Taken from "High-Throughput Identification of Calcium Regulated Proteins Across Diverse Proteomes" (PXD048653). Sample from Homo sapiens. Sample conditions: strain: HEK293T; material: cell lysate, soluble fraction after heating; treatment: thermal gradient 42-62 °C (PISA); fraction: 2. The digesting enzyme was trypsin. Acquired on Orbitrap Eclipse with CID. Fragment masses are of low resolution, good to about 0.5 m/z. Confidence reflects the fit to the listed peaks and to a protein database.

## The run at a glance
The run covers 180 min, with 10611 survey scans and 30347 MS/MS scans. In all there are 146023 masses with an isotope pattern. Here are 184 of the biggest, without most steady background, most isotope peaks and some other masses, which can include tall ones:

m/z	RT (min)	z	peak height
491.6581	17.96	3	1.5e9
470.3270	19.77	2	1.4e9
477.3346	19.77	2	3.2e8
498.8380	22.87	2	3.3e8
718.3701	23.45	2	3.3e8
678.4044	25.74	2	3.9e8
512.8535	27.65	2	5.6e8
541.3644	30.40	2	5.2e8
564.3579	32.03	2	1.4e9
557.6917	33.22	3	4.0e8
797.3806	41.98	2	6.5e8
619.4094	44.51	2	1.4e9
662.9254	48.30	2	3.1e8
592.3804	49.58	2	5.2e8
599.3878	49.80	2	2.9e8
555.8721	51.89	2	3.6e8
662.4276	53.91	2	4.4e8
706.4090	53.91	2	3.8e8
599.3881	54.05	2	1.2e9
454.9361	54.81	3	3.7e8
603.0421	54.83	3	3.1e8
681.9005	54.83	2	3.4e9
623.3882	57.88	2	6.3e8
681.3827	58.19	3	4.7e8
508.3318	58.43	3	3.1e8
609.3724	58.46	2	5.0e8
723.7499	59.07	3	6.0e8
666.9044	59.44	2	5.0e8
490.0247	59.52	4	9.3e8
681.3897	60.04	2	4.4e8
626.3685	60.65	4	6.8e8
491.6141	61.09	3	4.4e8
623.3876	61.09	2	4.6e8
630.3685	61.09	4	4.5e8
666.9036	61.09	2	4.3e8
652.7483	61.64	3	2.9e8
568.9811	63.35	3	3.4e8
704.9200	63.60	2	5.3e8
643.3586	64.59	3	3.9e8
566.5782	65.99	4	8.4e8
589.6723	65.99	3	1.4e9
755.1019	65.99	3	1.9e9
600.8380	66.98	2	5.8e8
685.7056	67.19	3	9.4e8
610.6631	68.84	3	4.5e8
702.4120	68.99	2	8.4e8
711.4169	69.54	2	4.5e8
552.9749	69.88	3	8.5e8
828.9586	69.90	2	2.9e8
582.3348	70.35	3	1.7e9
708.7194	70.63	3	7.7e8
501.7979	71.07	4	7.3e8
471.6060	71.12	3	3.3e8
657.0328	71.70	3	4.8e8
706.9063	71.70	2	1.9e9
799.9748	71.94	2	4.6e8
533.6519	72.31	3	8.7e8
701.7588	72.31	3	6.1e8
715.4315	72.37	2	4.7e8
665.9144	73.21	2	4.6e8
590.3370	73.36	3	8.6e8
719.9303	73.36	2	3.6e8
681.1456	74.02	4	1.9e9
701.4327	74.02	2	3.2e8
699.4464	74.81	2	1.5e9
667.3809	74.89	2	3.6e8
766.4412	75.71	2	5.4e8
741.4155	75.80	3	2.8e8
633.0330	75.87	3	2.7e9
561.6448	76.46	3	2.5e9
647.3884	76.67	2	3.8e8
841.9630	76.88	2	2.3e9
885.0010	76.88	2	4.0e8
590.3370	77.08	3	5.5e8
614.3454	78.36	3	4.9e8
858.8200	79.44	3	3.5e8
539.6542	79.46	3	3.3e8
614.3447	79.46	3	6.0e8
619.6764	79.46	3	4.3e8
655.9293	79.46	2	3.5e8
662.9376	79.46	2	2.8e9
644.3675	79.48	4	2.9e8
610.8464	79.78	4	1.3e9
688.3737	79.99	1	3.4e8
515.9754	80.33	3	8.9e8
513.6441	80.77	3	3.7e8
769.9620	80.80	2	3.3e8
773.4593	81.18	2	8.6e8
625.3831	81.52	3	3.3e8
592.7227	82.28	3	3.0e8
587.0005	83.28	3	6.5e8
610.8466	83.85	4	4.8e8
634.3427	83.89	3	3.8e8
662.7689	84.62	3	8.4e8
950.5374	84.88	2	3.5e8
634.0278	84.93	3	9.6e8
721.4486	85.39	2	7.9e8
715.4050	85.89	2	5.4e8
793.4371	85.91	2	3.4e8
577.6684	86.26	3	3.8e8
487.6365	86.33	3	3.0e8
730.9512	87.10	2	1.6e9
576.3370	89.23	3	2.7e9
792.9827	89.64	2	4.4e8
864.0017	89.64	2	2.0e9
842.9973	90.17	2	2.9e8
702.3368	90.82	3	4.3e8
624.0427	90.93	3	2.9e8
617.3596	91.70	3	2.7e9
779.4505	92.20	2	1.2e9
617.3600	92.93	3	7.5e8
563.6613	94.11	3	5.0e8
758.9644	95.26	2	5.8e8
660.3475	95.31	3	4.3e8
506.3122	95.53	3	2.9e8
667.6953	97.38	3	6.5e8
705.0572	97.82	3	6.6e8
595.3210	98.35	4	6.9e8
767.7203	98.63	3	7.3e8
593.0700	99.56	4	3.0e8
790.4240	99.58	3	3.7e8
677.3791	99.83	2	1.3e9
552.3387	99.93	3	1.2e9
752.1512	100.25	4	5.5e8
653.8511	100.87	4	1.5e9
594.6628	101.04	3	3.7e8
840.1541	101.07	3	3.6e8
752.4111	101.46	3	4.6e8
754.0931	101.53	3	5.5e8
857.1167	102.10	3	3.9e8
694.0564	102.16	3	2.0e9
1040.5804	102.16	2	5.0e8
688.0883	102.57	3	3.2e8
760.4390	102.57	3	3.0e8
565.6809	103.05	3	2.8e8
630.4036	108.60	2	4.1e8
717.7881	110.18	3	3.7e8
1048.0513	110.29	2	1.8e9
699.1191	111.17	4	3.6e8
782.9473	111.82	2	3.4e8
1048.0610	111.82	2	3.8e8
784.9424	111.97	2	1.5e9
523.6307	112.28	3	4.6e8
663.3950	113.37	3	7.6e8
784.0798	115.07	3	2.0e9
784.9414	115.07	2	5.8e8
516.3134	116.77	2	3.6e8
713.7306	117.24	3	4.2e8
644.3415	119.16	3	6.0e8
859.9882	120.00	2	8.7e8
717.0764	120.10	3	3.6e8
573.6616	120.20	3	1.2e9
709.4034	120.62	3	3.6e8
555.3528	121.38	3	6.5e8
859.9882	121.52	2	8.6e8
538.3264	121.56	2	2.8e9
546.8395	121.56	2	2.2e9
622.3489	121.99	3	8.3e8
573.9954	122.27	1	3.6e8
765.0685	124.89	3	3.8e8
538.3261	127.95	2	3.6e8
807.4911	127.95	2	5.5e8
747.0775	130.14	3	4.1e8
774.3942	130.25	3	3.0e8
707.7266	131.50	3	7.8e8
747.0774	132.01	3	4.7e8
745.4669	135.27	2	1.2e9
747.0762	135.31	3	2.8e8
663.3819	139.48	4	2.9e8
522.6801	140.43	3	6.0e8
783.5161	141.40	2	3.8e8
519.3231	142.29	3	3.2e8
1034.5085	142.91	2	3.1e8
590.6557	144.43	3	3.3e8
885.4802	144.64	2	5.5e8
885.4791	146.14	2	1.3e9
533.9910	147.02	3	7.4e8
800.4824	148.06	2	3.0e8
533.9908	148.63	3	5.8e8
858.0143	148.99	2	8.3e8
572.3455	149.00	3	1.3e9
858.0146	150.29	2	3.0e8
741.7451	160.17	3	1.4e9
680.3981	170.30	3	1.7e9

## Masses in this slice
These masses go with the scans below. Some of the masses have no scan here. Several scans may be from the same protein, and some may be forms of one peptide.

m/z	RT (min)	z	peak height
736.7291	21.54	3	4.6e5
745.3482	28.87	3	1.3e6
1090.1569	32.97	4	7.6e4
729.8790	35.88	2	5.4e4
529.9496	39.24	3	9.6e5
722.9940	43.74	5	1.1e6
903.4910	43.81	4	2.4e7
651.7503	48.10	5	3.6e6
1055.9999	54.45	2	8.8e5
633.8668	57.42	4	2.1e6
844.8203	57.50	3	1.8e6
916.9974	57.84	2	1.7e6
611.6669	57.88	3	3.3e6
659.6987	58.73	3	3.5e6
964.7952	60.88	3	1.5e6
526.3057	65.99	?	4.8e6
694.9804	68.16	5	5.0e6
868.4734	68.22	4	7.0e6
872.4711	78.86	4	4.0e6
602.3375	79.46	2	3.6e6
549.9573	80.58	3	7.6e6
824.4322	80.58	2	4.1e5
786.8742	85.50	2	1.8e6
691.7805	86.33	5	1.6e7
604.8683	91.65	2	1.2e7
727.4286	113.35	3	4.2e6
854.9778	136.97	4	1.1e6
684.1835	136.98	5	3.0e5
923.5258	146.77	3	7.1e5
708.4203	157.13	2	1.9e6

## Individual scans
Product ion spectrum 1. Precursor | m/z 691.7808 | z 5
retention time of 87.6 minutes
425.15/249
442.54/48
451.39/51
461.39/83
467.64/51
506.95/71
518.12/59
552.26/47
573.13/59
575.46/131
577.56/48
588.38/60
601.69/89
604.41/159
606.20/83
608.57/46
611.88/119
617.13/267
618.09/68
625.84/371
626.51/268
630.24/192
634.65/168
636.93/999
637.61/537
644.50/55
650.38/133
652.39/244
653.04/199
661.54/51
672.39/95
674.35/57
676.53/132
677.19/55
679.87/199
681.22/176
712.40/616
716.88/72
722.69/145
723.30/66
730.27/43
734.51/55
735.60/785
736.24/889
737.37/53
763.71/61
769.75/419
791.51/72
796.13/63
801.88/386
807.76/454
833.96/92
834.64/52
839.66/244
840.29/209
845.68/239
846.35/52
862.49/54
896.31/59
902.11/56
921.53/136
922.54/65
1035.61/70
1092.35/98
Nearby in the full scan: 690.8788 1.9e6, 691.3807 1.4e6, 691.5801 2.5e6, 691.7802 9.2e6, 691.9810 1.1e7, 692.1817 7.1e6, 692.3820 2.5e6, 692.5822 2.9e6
Likeliest peptide: [TMTpro]-LGEMWNNTAADDK[TMTpro]QPYEK[TMTpro]K[TMTpro] 99%
From: High mobility group protein B1 (HMGB1, P09429)
Marked peaks: 636.93: y(5)++ | 736.24: y(11)+++ | 735.60: b(4)+ | 712.40: y(10)+++ | 807.76: y(13)+++ | 769.75: y(12)+++ | 652.39: b(9)-H2O++ | 845.68: y(14)+++ | 604.41: b(3)+ | 921.53: b(5)+ | 1092.35: b(14)++ | 1035.61: b(6)+ | 922.54: b(5)+ isotope | 661.54: b(9)++ | 451.39: y(1)+

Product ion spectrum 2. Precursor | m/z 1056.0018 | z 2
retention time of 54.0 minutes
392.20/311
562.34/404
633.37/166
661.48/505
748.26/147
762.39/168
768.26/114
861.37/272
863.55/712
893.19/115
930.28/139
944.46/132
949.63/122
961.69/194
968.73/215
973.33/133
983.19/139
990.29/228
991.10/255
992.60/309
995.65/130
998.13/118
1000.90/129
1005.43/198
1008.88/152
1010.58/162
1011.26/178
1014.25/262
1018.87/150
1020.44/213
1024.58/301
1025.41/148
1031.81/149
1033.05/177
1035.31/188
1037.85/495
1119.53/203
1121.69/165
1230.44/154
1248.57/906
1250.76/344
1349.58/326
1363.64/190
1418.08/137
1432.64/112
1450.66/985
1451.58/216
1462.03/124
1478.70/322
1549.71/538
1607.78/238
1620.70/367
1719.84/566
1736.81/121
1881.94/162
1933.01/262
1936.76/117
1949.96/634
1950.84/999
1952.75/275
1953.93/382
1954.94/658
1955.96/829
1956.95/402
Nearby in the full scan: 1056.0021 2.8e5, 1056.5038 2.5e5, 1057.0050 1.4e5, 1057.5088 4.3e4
Likeliest peptide: [TMTpro]-SVAVSDEEEVEEEAER 99%
From: ATPase MORC2 (MORC2, Q9Y6X9)
Marked peaks: 1450.66: y(12)+ | 1248.57: y(10)+ | 863.55: b(6)+ | 1719.84: y(15)+ | 1549.71: y(13)+ | 661.48: b(4)+ | 562.34: b(3)+ | 1620.70: y(14)+ | 1250.76: b(9)+ | 1349.58: b(10)+ | 1478.70: b(11)+ | 392.20: b(1)+ | 992.60: b(7)+ | 861.37: y(7)+ | 1607.78: b(12)+ | 1451.58: y(12)+ isotope | 1119.53: y(9)+ | 1363.64: y(11)+ | 762.39: y(6)+ | 633.37: y(5)+ | 1121.69: b(8)+ | 1736.81: b(13)+ | 1432.64: y(12)-H2O+

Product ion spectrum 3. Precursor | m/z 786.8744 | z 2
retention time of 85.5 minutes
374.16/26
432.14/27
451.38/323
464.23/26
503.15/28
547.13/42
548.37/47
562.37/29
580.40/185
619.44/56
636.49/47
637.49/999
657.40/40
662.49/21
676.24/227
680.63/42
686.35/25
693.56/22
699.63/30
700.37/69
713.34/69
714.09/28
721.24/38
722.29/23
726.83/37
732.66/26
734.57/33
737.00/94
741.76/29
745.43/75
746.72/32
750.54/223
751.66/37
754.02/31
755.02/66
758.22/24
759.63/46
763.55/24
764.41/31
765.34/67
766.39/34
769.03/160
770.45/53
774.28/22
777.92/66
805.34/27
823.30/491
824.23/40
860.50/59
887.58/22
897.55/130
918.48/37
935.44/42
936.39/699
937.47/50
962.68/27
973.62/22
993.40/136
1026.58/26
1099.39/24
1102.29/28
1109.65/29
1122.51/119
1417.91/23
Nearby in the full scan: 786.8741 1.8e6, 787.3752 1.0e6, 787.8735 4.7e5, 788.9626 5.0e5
Likeliest peptide: [Acetyl]-MEEDEFIGEK[TMTpro] 99%
From: Ubiquitin-like-conjugating enzyme ATG10 (ATG10, Q9H0Y0)
Marked peaks: 637.49: y(3)+ | 936.39: b(7)+ | 823.30: b(6)+ | 451.38: y(1)+ | 676.24: b(5)+ | 750.54: y(4)+ | 580.40: y(2)+ | 993.40: b(8)+ | 897.55: y(5)+ | 1122.51: b(9)+ | 700.37: y(9)++ | 777.92: precursor-H2O++ | 619.44: y(3)-H2O+ | 937.47: b(7)+ isotope | 547.13: b(4)+ | 824.23: b(6)+ isotope | 751.66: y(4)+ isotope | 918.48: b(7)-H2O+ | 432.14: b(3)+ | 805.34: b(6)-H2O+ | 1026.58: y(6)+

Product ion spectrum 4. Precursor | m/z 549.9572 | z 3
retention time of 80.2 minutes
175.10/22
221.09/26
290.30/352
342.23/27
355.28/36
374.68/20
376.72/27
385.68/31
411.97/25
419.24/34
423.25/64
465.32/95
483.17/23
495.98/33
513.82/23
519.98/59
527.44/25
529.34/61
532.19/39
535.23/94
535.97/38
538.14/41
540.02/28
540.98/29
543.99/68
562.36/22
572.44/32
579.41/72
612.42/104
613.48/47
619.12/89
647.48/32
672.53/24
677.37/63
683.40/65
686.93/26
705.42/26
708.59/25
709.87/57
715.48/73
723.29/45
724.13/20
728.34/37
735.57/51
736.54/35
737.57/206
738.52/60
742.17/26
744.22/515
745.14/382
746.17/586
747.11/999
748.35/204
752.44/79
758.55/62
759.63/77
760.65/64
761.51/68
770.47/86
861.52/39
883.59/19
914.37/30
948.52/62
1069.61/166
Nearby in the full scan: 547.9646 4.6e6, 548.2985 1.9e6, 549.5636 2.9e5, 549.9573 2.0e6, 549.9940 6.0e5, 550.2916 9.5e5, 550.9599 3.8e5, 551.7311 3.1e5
Likeliest peptide: [TMTpro]-C[Carbamidomethyl]FASLADRFTR 99%
From: E3 ubiquitin-protein ligase HECTD1 (HECTD1, Q9ULT8)
Marked peaks: 290.30: y(4)++ | 737.57: b(10)++ | 1069.61: b(7)+ | 612.42: b(2)+ | 465.32: b(1)+ | 535.23: b(7)++ | 770.47: b(4)+ | 752.44: b(4)-H2O+ | 579.41: y(4)+ | 683.40: b(3)+ | 423.25: y(3)+ | 686.93: b(9)++ | 175.10: y(1)+ | 562.36: y(4)-NH3+ | 883.59: b(5)+

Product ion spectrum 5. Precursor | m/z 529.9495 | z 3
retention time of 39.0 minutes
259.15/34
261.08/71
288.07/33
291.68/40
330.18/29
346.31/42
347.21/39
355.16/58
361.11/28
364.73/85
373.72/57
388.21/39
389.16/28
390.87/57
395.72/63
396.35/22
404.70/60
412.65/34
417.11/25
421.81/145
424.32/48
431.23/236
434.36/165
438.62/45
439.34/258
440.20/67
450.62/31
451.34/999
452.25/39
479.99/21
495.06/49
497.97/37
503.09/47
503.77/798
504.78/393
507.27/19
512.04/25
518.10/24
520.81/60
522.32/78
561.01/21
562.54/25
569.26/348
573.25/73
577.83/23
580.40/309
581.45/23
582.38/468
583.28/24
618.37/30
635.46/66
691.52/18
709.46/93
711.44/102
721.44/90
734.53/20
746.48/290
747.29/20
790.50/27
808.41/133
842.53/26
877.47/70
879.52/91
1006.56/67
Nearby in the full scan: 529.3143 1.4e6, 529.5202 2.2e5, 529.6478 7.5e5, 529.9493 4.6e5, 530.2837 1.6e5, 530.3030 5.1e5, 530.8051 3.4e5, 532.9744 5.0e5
Likeliest peptide: [TMTpro]-EPSQMEMK[TMTpro] 99%
From: Protein PRRC2B (PRRC2B, Q5JSZ5)
Marked peaks: 451.34: y(1)+ | 503.77: b(6)++ | 582.38: y(2)+ | 569.26: b(7)++ | 746.48: b(4)+ | 439.34: b(5)++ | 434.36: b(1)+ or y(1)-NH3+ | 421.81: y(4)++ | 711.44: y(3)+ | 364.73: b(4)-H2O++ | 877.47: b(5)+ | 1006.56: b(6)+ | 373.72: b(4)++ | 452.25: y(1)+ isotope | 618.37: b(3)+ | 842.53: y(4)+ | 583.28: y(2)+ isotope | 577.83: y(7)++ | 747.29: b(4)+ isotope

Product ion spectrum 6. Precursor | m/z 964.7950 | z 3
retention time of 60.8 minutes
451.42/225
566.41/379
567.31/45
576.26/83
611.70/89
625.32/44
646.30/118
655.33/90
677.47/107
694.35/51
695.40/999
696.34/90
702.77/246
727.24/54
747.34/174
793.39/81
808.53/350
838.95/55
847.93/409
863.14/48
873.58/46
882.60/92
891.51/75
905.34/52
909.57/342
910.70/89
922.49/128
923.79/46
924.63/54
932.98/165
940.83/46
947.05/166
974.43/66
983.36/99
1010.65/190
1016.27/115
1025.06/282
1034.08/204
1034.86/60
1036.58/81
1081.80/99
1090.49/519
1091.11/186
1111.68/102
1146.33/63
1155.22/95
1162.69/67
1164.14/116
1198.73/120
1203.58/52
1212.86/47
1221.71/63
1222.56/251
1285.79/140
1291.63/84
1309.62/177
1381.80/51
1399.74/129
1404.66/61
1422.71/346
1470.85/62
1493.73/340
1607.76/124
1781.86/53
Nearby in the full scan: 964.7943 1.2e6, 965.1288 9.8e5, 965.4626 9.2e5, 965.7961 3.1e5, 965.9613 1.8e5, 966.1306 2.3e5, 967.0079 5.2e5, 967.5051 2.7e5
Likeliest peptide: [TMTpro]-DEDEENDASLANSSTTTLEDK[TMTpro] 99%
From: Protein PRRC2B (PRRC2B, Q5JSZ5)
Marked peaks: 695.40: y(3)+ | 1090.49: b(18)-H2O++ | 847.93: b(13)++ | 566.41: y(2)+ | 808.53: y(4)+ | 1422.71: b(10)+ | 909.57: y(5)+ | 1493.73: b(11)+ | 1222.56: b(8)+ | 451.42: y(1)+ | 1034.08: b(17)-H2O++ | 1010.65: y(6)+ | 1309.62: b(9)+ | 747.34: b(11)++ | 932.98: b(15)-H2O++ | 1285.79: y(9)+ | 1399.74: y(10)+ | 922.49: b(5)+ | 1607.76: b(12)+ | 1198.73: y(8)+ | 677.47: y(3)-H2O+ | 1111.68: y(7)+ | 1155.22: b(19)-H2O++ | 882.60: b(14)-H2O++ | 696.34: y(3)+ isotope | 655.33: b(9)++ | 910.70: y(5)+ isotope | 1291.63: b(9)-H2O+ | 576.26: b(7)++ | 1036.58: b(6)+ | 793.39: b(4)+ | 1221.71: b(20)++ | 1470.85: y(11)+ | 1404.66: b(10)-H2O+ | 838.95: b(13)-H2O++ | 1781.86: b(14)+ | 1381.80: y(10)-H2O+ | 567.31: y(2)+ isotope

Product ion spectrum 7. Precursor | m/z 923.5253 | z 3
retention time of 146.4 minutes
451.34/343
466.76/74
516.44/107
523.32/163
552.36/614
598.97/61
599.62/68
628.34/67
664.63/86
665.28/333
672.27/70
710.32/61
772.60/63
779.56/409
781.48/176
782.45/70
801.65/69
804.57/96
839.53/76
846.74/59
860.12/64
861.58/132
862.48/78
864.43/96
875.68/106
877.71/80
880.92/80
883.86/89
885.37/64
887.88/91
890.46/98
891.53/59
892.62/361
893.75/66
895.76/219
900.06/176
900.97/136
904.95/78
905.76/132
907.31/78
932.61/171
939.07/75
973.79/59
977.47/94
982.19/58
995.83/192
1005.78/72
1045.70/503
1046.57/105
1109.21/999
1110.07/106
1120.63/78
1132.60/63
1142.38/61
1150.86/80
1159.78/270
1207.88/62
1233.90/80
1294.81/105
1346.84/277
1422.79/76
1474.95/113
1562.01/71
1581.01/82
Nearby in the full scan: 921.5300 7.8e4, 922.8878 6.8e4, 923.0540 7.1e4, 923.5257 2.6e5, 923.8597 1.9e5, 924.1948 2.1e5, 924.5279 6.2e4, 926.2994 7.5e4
Likeliest peptide: [TMTpro]-SGLNQGAISTLQSSDILNLTK[TMTpro] 99%
From: E3 ubiquitin-protein ligase HECTD1 (HECTD1, Q9ULT8)
Marked peaks: 1109.21: b(19)++ | 552.36: y(2)+ | 1045.70: b(8)+ | 779.56: y(4)+ | 892.62: y(5)+ | 451.34: y(1)+ | 665.28: b(11)-H2O++ or y(3)+ | 1346.84: b(11)+ | 1159.78: b(20)++ | 995.83: b(17)++ | 781.48: b(13)++ | 932.61: b(7)+ | 523.32: b(8)++ | 861.58: b(6)+ | 1474.95: b(12)+ | 875.68: y(5)-NH3+ | 1046.57: b(8)+ isotope | 1294.81: y(9)+ | 804.57: b(5)+ | 1150.86: b(20)-H2O++ | 1120.63: y(7)+ | 1422.79: y(10)+ | 939.07: b(16)++ | 1005.78: y(6)+ | 1562.01: b(13)+ | 893.75: y(5)+ isotope | 1132.60: b(9)+ | 772.60: b(13)-H2O++ | 1207.88: y(8)+

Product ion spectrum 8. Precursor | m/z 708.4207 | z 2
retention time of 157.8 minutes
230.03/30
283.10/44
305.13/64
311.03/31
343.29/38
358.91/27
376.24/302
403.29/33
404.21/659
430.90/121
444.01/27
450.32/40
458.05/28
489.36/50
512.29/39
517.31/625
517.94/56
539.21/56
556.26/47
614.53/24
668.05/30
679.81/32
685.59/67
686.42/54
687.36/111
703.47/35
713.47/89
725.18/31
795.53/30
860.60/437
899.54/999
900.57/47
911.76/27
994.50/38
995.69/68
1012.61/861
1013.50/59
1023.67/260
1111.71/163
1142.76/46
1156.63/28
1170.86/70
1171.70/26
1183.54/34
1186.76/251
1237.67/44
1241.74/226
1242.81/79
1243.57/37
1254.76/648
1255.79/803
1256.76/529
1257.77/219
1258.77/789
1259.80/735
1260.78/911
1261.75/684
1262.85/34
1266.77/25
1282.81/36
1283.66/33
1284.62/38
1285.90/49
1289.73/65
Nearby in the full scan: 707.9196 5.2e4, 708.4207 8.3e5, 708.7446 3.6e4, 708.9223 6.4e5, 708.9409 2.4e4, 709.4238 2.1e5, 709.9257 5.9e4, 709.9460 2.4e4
Likeliest peptide: [TMTpro]-VLPVFYFAR 99%
From: Ubiquitin carboxyl-terminal hydrolase 19 (USP19, O94966)
Marked peaks: 899.54: y(7)+ | 1012.61: y(8)+ | 404.21: b(1)+ | 517.31: b(2)+ | 860.60: b(5)+ | 376.24: a(1)+ | 1023.67: b(6)+ | 1241.74: b(8)+ | 713.47: b(4)+ | 1242.81: b(8)+ isotope | 1170.86: b(7)+ | 1013.50: y(8)+ isotope | 539.21: y(4)-NH3+ | 489.36: a(2)+ | 556.26: y(4)+ | 900.57: y(7)+ isotope | 1142.76: a(7)+ | 450.32: y(7)++ | 703.47: y(5)+ | 1171.70: b(7)+ isotope | 614.53: b(3)+

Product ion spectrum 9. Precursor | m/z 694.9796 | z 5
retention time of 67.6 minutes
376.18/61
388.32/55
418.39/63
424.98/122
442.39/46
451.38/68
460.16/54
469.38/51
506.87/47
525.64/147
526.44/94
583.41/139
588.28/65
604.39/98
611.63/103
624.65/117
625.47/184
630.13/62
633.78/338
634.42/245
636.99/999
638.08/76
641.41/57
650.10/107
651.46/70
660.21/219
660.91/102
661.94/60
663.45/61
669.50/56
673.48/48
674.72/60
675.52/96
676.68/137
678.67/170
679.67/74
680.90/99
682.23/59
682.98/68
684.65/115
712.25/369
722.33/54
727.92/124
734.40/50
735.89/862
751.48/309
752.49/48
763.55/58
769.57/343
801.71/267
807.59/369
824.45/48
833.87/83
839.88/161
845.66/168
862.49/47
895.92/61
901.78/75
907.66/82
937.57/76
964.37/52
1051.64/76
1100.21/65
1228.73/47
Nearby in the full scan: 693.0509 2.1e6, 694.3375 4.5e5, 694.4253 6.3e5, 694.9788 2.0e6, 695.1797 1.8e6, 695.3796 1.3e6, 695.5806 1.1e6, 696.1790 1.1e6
Relative to scan 1, this peptide measures about 15.99 Da heavier. The peaks in common include that scan's b(3)+, y(1)+, y(5)++, y(10)+++, y(11)+++, y(12)+++, y(13)+++ and y(14)+++. Shifted by that mass, divided by the ion's charge: that scan's b(4)+ to 751.48, b(5)+ to 937.57, b(6)+ to 1051.64, b(9)++ to 669.50, b(14)++ to 1100.21.
Likeliest peptide: [TMTpro]-LGEM[Oxidation]WNNTAADDK[TMTpro]QPYEK[TMTpro]K[TMTpro] 99%
From: High mobility group protein B1 (HMGB1, P09429)
Marked peaks: 636.99: y(5)++ | 735.89: y(11)+++ | 712.25: y(10)+++ | 807.59: y(13)+++ | 769.57: y(12)+++ | 633.78: b(8)++ | 751.48: b(4)+ | 845.66: y(14)+++ | 583.41: b(7)++ | 604.39: b(3)+ | 907.66: y(15)+++ | 937.57: b(5)+ | 1051.64: b(6)+ | 451.38: y(1)+ | 1100.21: b(14)++ | 418.39: b(1)+ | 669.50: b(9)++ | 752.49: b(4)+ isotope | 506.87: y(3)++ | 442.39: y(2)++

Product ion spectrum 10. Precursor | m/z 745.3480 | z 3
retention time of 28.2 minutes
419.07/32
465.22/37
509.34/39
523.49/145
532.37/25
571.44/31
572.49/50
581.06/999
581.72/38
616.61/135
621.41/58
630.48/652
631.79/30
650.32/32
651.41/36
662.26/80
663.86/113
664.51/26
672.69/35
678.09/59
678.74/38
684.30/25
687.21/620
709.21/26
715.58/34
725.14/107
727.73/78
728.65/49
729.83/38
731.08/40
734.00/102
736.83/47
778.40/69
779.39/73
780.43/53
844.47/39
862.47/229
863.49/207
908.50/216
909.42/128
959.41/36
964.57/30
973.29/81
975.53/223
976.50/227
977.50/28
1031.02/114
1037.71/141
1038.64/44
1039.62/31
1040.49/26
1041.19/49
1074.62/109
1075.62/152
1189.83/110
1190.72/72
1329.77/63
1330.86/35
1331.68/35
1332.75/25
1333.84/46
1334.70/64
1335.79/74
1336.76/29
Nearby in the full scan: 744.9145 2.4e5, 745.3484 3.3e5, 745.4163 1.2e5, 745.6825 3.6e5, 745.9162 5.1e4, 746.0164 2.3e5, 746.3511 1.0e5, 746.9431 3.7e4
Likeliest peptide: [TMTpro]-C[Carbamidomethyl]GQEEHDVLLSNEEDR 99%
From: Testin (TES, Q9UGI8)
Marked peaks: 581.06: b(7)++ | 630.48: b(8)++ | 687.21: b(9)++ | 862.47: y(7)+ | 975.53: y(8)+ | 908.50: b(5)+ or b(13)++ | 523.49: b(6)++ | 663.86: y(11)++ | 1074.62: y(9)+ | 973.29: b(14)++ | 662.26: y(5)+ | 779.39: b(4)+ | 465.22: b(1)+ | 650.32: b(3)+

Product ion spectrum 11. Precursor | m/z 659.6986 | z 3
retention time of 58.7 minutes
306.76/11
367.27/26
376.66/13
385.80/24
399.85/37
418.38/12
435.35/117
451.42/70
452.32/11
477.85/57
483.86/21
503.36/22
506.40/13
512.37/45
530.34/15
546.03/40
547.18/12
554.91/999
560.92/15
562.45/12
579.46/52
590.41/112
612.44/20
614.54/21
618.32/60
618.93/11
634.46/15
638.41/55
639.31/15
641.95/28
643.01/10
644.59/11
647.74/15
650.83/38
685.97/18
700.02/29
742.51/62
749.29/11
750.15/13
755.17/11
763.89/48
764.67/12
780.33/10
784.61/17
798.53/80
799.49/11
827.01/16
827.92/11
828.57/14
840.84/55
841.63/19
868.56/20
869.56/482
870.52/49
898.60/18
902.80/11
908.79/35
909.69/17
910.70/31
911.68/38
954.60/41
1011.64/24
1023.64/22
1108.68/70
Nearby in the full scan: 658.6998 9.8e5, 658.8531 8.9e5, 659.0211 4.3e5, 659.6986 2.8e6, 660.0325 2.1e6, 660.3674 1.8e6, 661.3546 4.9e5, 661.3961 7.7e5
Likeliest peptide: [TMTpro]-LHGWAPGPDYQK[TMTpro] 99%
From: Protein PRRC2B (PRRC2B, Q5JSZ5)
Marked peaks: 554.91: y(7)++ | 869.56: b(5)+ | 435.35: b(5)++ | 590.41: y(8)++ | 798.53: b(4)+ | 1108.68: y(7)+ | 451.42: y(1)+ | 742.51: y(3)+ | 618.32: b(9)++ | 477.85: y(5)++ | 579.46: y(2)+ | 870.52: b(5)+ isotope | 763.89: b(11)++ | 512.37: b(7)++ | 954.60: y(5)+ | 399.85: b(4)++ | 700.02: b(10)++ | 1011.64: y(6)+ | 503.36: b(7)-H2O++ | 1023.64: b(7)+ | 483.86: b(6)++ | 612.44: b(3)+ | 452.32: y(1)+ isotope | 799.49: b(4)+ isotope

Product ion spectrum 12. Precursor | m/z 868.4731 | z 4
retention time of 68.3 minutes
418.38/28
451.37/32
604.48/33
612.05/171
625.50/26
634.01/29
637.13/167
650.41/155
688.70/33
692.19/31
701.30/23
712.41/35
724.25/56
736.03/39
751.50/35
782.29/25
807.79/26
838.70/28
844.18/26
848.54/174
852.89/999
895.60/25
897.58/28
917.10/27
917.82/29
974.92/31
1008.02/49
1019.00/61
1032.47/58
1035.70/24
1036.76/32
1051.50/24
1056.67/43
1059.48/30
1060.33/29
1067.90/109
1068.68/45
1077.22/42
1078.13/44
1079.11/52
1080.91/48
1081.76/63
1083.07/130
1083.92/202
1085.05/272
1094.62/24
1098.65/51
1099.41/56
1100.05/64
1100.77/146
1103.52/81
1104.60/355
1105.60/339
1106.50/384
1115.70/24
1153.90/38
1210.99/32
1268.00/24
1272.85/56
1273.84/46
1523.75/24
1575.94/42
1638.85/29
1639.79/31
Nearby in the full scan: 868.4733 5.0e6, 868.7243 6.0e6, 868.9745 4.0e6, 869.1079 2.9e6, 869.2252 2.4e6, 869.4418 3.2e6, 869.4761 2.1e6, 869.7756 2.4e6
The same neutral mass as scan 9, at another charge. The peaks in common include that scan's b(1)+, b(3)+, b(4)+, b(6)+, b(14)++, y(1)+ and y(5)++.
Likeliest peptide: [TMTpro]-LGEM[Oxidation]WNNTAADDK[TMTpro]QPYEK[TMTpro]K[TMTpro] 99%
From: High mobility group protein B1 (HMGB1, P09429)
Marked peaks: 637.13: y(5)++ | 1067.90: y(10)++ | 1103.52: y(11)++ | 1100.05: b(14)++ | 1272.85: y(5)+ | 1273.84: y(5)+ isotope | 1153.90: y(12)++ | 751.50: b(4)+ | 604.48: b(3)+ | 451.37: y(1)+ | 1639.79: b(12)+ isotope | 1638.85: b(12)+ | 418.38: b(1)+ | 917.10: y(7)++ | 1523.75: b(11)+ | 1051.50: b(6)+ | 1268.00: y(14)++

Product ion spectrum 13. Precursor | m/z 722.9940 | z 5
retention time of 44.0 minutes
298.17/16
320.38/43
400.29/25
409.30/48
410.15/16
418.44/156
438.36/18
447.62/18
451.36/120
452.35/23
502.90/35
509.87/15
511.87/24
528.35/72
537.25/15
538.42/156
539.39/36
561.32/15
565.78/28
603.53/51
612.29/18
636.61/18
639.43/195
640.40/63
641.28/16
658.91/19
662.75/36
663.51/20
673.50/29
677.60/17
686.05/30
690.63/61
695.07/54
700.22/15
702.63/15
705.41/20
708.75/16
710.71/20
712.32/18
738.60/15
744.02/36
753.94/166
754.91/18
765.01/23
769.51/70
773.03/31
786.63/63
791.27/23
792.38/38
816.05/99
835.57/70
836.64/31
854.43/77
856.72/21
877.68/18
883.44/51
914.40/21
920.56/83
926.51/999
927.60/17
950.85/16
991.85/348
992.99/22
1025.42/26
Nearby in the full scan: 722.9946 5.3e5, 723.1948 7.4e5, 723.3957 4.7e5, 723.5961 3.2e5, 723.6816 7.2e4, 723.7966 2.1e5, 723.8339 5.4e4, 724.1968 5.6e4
Likeliest peptide: [TMTpro]-GSTIETEQK[TMTpro]EDK[TMTpro]GEDSEPVTSK[TMTpro] 99%
From: Protein enabled homolog (ENAH, Q8N8S7)
Marked peaks: 926.51: b(17)+++ | 991.85: b(19)+++ | 639.43: y(3)+ | 753.94: b(12)+++ | 418.44: y(5)++ | 538.42: y(2)+ | 451.36: y(1)+ | 816.05: b(14)+++ | 920.56: b(17)-H2O+++ or b(17)-NH3+++ | 835.57: y(5)+ | 640.40: y(3)+ isotope | 320.38: y(3)++ | 792.38: b(5)+ | 539.39: y(2)+ isotope | 836.64: y(5)+ isotope | 452.35: y(1)+ isotope

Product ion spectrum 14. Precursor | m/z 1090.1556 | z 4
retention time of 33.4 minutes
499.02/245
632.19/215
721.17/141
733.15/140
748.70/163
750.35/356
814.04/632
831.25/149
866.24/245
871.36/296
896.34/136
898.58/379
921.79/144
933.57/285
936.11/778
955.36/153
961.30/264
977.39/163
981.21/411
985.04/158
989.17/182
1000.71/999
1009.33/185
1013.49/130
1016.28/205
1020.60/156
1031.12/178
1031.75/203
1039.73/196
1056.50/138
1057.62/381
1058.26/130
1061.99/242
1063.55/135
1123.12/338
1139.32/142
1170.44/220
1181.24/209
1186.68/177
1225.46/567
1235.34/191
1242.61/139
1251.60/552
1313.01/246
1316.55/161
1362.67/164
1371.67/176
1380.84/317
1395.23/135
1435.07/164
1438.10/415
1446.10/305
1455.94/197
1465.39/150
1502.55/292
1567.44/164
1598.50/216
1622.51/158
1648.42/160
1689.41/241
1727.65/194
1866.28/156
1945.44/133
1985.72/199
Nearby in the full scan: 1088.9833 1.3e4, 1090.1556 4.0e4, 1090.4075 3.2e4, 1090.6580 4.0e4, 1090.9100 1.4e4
Likeliest peptide: [TMTpro]-K[TMTpro]EEEEDEEDEEDEEEEEDEEDEDEEEDDDD 90%
From: High mobility group protein B1 (HMGB1, P09429)
Marked peaks: 1000.71: b(11)++ | 936.11: b(10)++ | 814.04: b(8)++ | 1225.46: y(10)+ | 1251.60: b(15)++ | 1438.10: b(18)++ | 981.21: y(8)+ | 1380.84: b(17)++ | 871.36: b(9)++ | 1502.55: b(19)++ | 866.24: y(7)+ | 1689.41: b(22)++ | 1598.50: y(13)+ | 1985.72: y(16)+ | 1727.65: y(14)+ | 1371.67: b(17)-H2O++ | 1567.44: b(20)++ | 1316.55: b(16)++ | 1465.39: y(12)-H2O+ | 1242.61: b(15)-H2O++ | 1058.26: b(12)++

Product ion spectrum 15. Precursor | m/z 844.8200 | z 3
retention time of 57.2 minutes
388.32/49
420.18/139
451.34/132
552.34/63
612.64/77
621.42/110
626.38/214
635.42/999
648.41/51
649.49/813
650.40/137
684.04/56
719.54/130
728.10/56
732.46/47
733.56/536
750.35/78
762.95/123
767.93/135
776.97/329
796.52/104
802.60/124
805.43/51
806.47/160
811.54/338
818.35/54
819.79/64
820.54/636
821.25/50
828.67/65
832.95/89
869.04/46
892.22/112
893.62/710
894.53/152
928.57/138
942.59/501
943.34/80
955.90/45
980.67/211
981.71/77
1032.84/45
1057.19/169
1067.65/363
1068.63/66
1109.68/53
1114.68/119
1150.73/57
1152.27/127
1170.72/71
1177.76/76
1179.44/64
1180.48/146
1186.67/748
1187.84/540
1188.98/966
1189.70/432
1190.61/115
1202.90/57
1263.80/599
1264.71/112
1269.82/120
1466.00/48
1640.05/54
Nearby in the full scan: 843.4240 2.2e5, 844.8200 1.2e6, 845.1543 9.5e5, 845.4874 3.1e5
Likeliest peptide: [TMTpro]-DTTQSK[TMTpro]PVSSPFPTK[TMTpro] 99%
From: Nuclear pore complex protein Nup50 (NUP50, Q9UKX7)
Marked peaks: 635.42: b(6)++ | 649.49: y(3)+ | 893.62: y(5)+ | 820.54: b(10)++ | 1263.80: y(9)+ | 733.56: b(8)++ | 942.59: b(12)++ | 1067.65: y(7)+ | 811.54: b(10)-H2O++ | 776.97: b(9)++ | 626.38: b(6)-H2O++ | 980.67: y(6)+ | 1057.19: y(14)++ | 894.53: y(5)+ isotope | 420.18: b(1)+ | 650.40: y(3)+ isotope | 767.93: b(9)-H2O++ | 451.34: y(1)+ | 1269.82: b(6)+ | 892.22: y(11)++ | 1264.71: y(9)+ isotope | 796.52: y(4)+ | 750.35: b(4)+ | 981.71: y(6)+ isotope | 1068.63: y(7)+ isotope | 552.34: y(2)+ | 684.04: b(7)++ | 1640.05: b(10)+ | 1466.00: b(8)+ | 732.46: b(4)-H2O+ | 869.04: b(11)++ | 1032.84: b(14)-H2O++

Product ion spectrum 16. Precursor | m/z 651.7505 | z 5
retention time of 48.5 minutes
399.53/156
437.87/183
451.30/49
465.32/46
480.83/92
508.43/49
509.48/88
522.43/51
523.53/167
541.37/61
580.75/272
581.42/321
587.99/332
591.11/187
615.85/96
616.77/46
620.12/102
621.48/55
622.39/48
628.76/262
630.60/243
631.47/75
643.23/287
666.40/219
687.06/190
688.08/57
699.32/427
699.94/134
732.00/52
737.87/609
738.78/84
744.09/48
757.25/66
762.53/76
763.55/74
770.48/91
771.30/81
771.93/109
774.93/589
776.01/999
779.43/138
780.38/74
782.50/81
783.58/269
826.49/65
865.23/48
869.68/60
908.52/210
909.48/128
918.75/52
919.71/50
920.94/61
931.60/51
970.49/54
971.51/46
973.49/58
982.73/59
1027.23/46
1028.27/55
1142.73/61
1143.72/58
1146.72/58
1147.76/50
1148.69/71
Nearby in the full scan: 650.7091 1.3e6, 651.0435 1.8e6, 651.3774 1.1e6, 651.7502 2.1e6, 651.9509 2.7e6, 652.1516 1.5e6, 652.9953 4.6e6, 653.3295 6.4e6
Compared with scan 10, the neutral mass is about 1020.69 Da heavier. Recurring here: that scan's b(1)+, b(4)+, b(6)++, b(7)++, b(8)++ and b(9)++.
Likeliest peptide: [TMTpro]-C[Carbamidomethyl]GQEEHDVLLSNEEDRK[TMTpro]VGK[TMTpro] 99%
From: Testin (TES, Q9UGI8)
Marked peaks: 737.87: y(14)+++ | 699.32: y(13)+++ | 580.75: b(7)++ | 628.76: y(11)+++ | 630.60: b(8)++ | 666.40: y(12)+++ | 908.52: b(5)+ or b(13)++ | 687.06: b(9)++ | 523.53: b(6)++ | 779.43: b(4)+ | 780.38: b(4)+ isotope | 522.43: b(2)+ | 508.43: y(2)+ | 451.30: y(1)+ | 465.32: b(1)+

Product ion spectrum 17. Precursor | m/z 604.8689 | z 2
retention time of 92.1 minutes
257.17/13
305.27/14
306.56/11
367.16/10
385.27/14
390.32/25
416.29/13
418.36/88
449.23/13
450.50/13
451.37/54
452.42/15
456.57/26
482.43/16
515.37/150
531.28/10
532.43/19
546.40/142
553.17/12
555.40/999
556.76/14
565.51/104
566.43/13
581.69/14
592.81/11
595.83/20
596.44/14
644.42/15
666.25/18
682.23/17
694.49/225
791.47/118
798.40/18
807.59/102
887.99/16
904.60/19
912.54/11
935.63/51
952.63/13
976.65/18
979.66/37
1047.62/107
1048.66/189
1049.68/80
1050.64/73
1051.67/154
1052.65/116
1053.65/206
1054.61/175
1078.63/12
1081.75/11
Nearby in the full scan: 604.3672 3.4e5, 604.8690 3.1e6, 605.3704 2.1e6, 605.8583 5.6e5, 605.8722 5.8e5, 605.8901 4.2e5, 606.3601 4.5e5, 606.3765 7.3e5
Likeliest peptide: [TMTpro]-LFEIQRV 90%
From: Protein HID1 (HID1, Q8IV36)
Marked peaks: 694.49: b(3)+ | 515.37: y(4)+ | 546.40: b(6)++ | 791.47: y(6)+ | 565.51: b(2)+ | 807.59: b(4)+ | 418.36: b(1)+ | 935.63: b(5)+ | 390.32: a(1)+ | 595.83: precursor-H2O++ | 566.43: b(2)+ isotope

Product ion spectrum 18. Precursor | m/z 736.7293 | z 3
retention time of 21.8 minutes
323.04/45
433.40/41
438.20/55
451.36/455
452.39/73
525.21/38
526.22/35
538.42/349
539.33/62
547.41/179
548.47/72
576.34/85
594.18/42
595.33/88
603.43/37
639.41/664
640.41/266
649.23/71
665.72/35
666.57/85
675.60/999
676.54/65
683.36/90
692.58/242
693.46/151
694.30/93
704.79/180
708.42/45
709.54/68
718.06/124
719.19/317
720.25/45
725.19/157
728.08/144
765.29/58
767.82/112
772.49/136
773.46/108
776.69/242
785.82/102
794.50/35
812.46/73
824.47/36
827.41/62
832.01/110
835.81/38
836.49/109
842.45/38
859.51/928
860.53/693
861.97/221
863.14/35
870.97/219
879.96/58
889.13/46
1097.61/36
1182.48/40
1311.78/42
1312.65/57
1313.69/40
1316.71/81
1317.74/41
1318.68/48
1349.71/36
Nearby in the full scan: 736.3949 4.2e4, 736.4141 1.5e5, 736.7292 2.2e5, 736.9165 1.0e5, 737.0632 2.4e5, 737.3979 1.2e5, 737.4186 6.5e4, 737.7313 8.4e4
Likeliest peptide: [TMTpro]-QNPQSPPQDSSVTSK[TMTpro] 99%
From: Protein deacetylase HDAC6 (HDAC6, Q9UBN7)
Marked peaks: 675.60: y(10)++ | 859.51: b(5)+ | 639.41: y(3)+ | 451.36: y(1)+ | 538.42: y(2)+ | 719.19: y(11)++ | 640.41: y(3)+ isotope | 692.58: b(10)++ | 776.69: b(12)-H2O++ | 547.41: b(2)+ | 772.49: b(4)+ | 785.82: b(12)++ | 683.36: b(10)-H2O++ | 666.57: y(10)-H2O++ | 452.39: y(1)+ isotope | 548.47: b(2)+ isotope | 539.33: y(2)+ isotope | 842.45: b(5)-NH3+ | 1349.71: y(10)+

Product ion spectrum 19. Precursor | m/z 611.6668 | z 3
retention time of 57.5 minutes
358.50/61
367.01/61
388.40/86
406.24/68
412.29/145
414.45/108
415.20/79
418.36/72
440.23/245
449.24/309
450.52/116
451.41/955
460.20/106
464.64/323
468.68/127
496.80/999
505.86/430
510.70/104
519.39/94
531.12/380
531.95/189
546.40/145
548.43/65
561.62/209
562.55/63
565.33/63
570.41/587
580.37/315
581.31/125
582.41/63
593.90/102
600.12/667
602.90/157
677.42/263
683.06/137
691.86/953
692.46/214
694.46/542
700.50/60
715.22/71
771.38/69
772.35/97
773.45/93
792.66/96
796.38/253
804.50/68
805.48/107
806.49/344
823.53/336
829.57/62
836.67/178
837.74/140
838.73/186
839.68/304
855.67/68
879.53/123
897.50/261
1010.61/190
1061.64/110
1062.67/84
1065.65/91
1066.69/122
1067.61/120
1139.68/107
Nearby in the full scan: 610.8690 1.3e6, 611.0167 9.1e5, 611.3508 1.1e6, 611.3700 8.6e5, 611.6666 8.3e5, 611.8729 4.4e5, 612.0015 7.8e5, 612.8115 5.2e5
Likeliest peptide: [TMTpro]-EFSQTLENEK[TMTpro] 99%
From: Golgin subfamily B member 1 (GOLGB1, Q14789)
Marked peaks: 496.80: b(6)-H2O++ | 451.41: y(1)+ | 691.86: b(9)++ | 570.41: b(7)++ | 694.46: y(3)+ | 505.86: b(6)++ | 806.49: y(4)-NH3+ | 823.53: y(4)+ | 580.37: y(2)+ | 449.24: b(5)++ | 677.42: y(3)-NH3+ | 897.50: b(5)+ | 796.38: b(4)+ | 440.23: b(5)-H2O++ | 1010.61: b(6)+ | 412.29: y(4)++ | 683.06: b(9)-H2O++ | 468.68: y(5)++ | 879.53: b(5)-H2O+ | 805.48: y(4)-H2O+ | 1139.68: b(7)+ | 519.39: y(6)++ | 406.24: a(1)+ | 700.50: y(9)++

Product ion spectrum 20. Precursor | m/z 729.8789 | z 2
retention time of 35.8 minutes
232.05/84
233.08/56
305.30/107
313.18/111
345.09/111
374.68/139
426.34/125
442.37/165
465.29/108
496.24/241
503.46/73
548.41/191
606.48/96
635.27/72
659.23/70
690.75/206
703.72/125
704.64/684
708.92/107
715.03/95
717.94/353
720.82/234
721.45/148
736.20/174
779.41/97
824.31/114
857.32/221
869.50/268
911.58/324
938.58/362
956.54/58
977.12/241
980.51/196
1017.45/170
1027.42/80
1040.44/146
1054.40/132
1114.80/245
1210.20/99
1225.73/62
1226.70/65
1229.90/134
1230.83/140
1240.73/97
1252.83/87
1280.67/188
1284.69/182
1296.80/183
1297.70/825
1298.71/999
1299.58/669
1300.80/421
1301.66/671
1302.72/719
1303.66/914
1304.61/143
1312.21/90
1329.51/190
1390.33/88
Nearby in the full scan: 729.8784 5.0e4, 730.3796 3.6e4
Likeliest peptide: [TMTpro]-NESSFSASLGR 99%
From: Protein PRRC2B (PRRC2B, Q5JSZ5)
Marked peaks: 938.58: b(6)-H2O+ | 911.58: y(9)+ | 869.50: b(5)+ | 720.82: precursor-H2O++ | 548.41: b(2)+ | 1284.69: b(10)+ | 1027.42: b(7)+ | 503.46: y(5)+ | 635.27: b(3)+ | 956.54: b(6)+

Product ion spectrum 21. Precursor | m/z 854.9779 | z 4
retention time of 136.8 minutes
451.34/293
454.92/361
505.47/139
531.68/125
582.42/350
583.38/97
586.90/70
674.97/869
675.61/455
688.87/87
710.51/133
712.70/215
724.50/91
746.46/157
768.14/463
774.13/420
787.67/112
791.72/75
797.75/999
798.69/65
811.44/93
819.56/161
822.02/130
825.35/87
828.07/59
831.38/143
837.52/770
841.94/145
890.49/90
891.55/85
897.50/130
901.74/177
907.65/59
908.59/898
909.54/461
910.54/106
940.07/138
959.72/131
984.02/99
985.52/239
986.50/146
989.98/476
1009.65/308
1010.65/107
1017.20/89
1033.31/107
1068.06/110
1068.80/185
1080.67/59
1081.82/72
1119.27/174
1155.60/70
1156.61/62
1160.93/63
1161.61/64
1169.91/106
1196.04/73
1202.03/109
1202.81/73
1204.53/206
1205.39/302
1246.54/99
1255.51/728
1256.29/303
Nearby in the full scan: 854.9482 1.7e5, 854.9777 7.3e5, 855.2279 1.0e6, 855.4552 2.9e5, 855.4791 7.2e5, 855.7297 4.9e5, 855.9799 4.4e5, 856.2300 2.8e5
Likeliest peptide: [TMTpro]-DLLNGVK[TMTpro]PQDIDFATTATPTQMK[TMTpro] 99%
From: CCA tRNA nucleotidyltransferase 1, mitochondrial (TRNT1, Q96Q11)
Marked peaks: 908.59: y(5)+ | 674.97: b(7)++ | 1255.51: b(18)++ | 909.54: y(5)+ isotope | 454.92: y(5)++ | 582.42: y(2)+ | 1009.65: y(6)+ | 451.34: y(1)+ | 901.74: b(11)++ | 505.47: a(2)+ or y(6)++ | 710.51: y(3)+ | 787.67: b(9)++ | 1068.06: b(14)++ | 1010.65: y(6)+ isotope | 583.38: y(2)+ isotope | 811.44: y(4)+ | 890.49: y(5)-H2O+ | 1080.67: y(7)+

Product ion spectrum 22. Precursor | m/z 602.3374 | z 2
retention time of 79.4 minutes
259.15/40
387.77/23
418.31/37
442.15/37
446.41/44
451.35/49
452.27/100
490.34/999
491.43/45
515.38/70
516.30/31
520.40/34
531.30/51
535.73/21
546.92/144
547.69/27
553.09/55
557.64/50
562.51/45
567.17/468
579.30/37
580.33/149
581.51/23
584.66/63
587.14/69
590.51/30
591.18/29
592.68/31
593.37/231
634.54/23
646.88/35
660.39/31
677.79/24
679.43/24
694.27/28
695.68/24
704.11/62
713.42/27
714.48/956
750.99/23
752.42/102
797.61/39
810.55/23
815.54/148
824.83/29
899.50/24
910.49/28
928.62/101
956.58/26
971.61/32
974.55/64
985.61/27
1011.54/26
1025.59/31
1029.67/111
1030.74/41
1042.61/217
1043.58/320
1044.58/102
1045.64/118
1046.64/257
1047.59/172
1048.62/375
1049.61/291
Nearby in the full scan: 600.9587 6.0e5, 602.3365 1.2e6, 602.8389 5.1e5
Likeliest peptide: [TMTpro]-FFDTITR 98%
From: Nuclear exosome regulator NRDE2 (NRDE2, Q9H7Z3)
Marked peaks: 490.34: y(4)+ | 714.48: b(3)+ | 593.37: precursor-H2O++ | 815.54: b(4)+ | 1029.67: b(6)+ | 752.42: y(6)+ | 928.62: b(5)+ | 452.27: b(1)+ | 491.43: y(4)+ isotope | 1030.74: b(6)+ isotope | 910.49: b(5)-H2O+

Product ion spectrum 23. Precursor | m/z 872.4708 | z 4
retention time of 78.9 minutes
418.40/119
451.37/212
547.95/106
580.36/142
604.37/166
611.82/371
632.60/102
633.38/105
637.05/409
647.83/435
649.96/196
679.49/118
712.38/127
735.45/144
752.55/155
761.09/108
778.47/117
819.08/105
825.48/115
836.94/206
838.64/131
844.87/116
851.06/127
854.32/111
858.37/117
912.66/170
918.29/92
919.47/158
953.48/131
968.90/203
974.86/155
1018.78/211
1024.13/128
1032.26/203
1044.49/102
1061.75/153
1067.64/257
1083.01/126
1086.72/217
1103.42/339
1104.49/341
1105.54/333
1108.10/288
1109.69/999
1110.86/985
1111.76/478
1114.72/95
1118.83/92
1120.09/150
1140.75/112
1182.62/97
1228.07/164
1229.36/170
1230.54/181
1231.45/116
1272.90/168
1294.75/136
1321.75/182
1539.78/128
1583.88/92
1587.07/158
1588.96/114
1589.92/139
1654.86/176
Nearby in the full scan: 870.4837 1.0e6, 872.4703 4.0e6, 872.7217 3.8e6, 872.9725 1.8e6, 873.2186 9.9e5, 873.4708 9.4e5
Relative to scan 1, the neutral mass is about 31.99 Da heavier. The peaks in common include scan 1's b(3)+, b(4)+, y(1)+ and y(5)++. Moved by the same mass, divided by the ion's charge: that scan's b(5)+ to 953.48, b(6)+ to 1067.64, b(14)++ to 1108.10.
Likeliest peptide: [TMTpro]-LGEMW[Dioxidation]NNTAADDK[TMTpro]QPYEK[TMTpro]K[TMTpro] 85%
From: High mobility group protein B1 (HMGB1, P09429)
Marked peaks: 637.05: y(5)++ | 1103.42: y(11)++ | 1108.10: b(14)++ | 1067.64: b(6)+ | 451.37: y(1)+ | 1032.26: y(9)++ | 1654.86: b(12)+ | 1229.36: b(16)-H2O++ | 1272.90: y(5)+ | 604.37: b(3)+ | 974.86: y(8)++ | 735.45: b(4)+ | 953.48: b(5)+ | 1539.78: b(11)+ | 418.40: b(1)+ | 819.08: b(12)-H2O++ | 918.29: y(15)+++

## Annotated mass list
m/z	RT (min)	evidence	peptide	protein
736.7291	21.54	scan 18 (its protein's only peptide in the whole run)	[TMTpro]-QNPQSPPQDSSVTSK[TMTpro]	HDAC6 (rests on one peptide)
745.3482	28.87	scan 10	[TMTpro]-C[Carbamidomethyl]GQEEHDVLLSNEEDR	TES
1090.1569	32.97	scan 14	[TMTpro]-K[TMTpro]EEEEDEEDEEDEEEEEDEEDEDEEEDDDD	HMGB1
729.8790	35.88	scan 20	[TMTpro]-NESSFSASLGR	PRRC2B
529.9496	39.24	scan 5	[TMTpro]-EPSQMEMK[TMTpro]	PRRC2B
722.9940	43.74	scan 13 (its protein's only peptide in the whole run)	[TMTpro]-GSTIETEQK[TMTpro]EDK[TMTpro]GEDSEPVTSK[TMTpro]	ENAH (rests on one peptide)
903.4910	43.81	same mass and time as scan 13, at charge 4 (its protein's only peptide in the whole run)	[TMTpro]-GSTIETEQK[TMTpro]EDK[TMTpro]GEDSEPVTSK[TMTpro]	ENAH (rests on one peptide)
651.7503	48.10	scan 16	[TMTpro]-C[Carbamidomethyl]GQEEHDVLLSNEEDRK[TMTpro]VGK[TMTpro]	TES
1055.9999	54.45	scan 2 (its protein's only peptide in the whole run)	[TMTpro]-SVAVSDEEEVEEEAER	MORC2 (rests on one peptide)
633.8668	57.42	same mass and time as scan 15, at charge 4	[TMTpro]-DTTQSK[TMTpro]PVSSPFPTK[TMTpro]	NUP50
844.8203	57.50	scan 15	[TMTpro]-DTTQSK[TMTpro]PVSSPFPTK[TMTpro]	NUP50
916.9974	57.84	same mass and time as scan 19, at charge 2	[TMTpro]-EFSQTLENEK[TMTpro]	GOLGB1
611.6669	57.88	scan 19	[TMTpro]-EFSQTLENEK[TMTpro]	GOLGB1
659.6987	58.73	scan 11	[TMTpro]-LHGWAPGPDYQK[TMTpro]	PRRC2B
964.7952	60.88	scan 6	[TMTpro]-DEDEENDASLANSSTTTLEDK[TMTpro]	PRRC2B
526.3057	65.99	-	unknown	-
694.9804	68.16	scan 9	[TMTpro]-LGEM[Oxidation]WNNTAADDK[TMTpro]QPYEK[TMTpro]K[TMTpro]	HMGB1
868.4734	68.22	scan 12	[TMTpro]-LGEM[Oxidation]WNNTAADDK[TMTpro]QPYEK[TMTpro]K[TMTpro]	HMGB1
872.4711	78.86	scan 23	[TMTpro]-LGEMW[Dioxidation]NNTAADDK[TMTpro]QPYEK[TMTpro]K[TMTpro]	HMGB1
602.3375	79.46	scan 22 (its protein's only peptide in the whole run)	[TMTpro]-FFDTITR	NRDE2 (rests on one peptide)
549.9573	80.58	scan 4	[TMTpro]-C[Carbamidomethyl]FASLADRFTR	HECTD1
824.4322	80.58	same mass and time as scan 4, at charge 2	[TMTpro]-C[Carbamidomethyl]FASLADRFTR	HECTD1
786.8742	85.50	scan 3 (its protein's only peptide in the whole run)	[Acetyl]-MEEDEFIGEK[TMTpro]	ATG10 (rests on one peptide)
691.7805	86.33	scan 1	[TMTpro]-LGEMWNNTAADDK[TMTpro]QPYEK[TMTpro]K[TMTpro]	HMGB1
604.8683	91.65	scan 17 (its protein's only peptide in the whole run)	[TMTpro]-LFEIQRV	HID1 (rests on one peptide)
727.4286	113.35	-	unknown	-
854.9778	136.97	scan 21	[TMTpro]-DLLNGVK[TMTpro]PQDIDFATTATPTQMK[TMTpro]	TRNT1
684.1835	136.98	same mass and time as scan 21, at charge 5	[TMTpro]-DLLNGVK[TMTpro]PQDIDFATTATPTQMK[TMTpro]	TRNT1
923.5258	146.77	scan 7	[TMTpro]-SGLNQGAISTLQSSDILNLTK[TMTpro]	HECTD1
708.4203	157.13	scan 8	[TMTpro]-VLPVFYFAR	USP19

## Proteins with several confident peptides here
- Scans 1, 9, 12, 14 and 23: 2 peptides of High mobility group protein B1 (HMGB1, P09429). These scans cover residues 129-147 and 185-214 of its 215 residues.
- Scans 4 and 7: 2 peptides of E3 ubiquitin-protein ligase HECTD1 (HECTD1, Q9ULT8). These scans cover residues 209-219 and 1961-1981 of its 2610 residues.
- Scans 5, 6, 11 and 20: 4 peptides of Protein PRRC2B (PRRC2B, Q5JSZ5). These scans cover residues 458-469, 776-786, 986-1006 and 2127-2134 of its 2229 residues.
- Scans 10 and 16: 2 peptides of Testin (TES, Q9UGI8). These scans cover residues 46-65 of its 421 residues.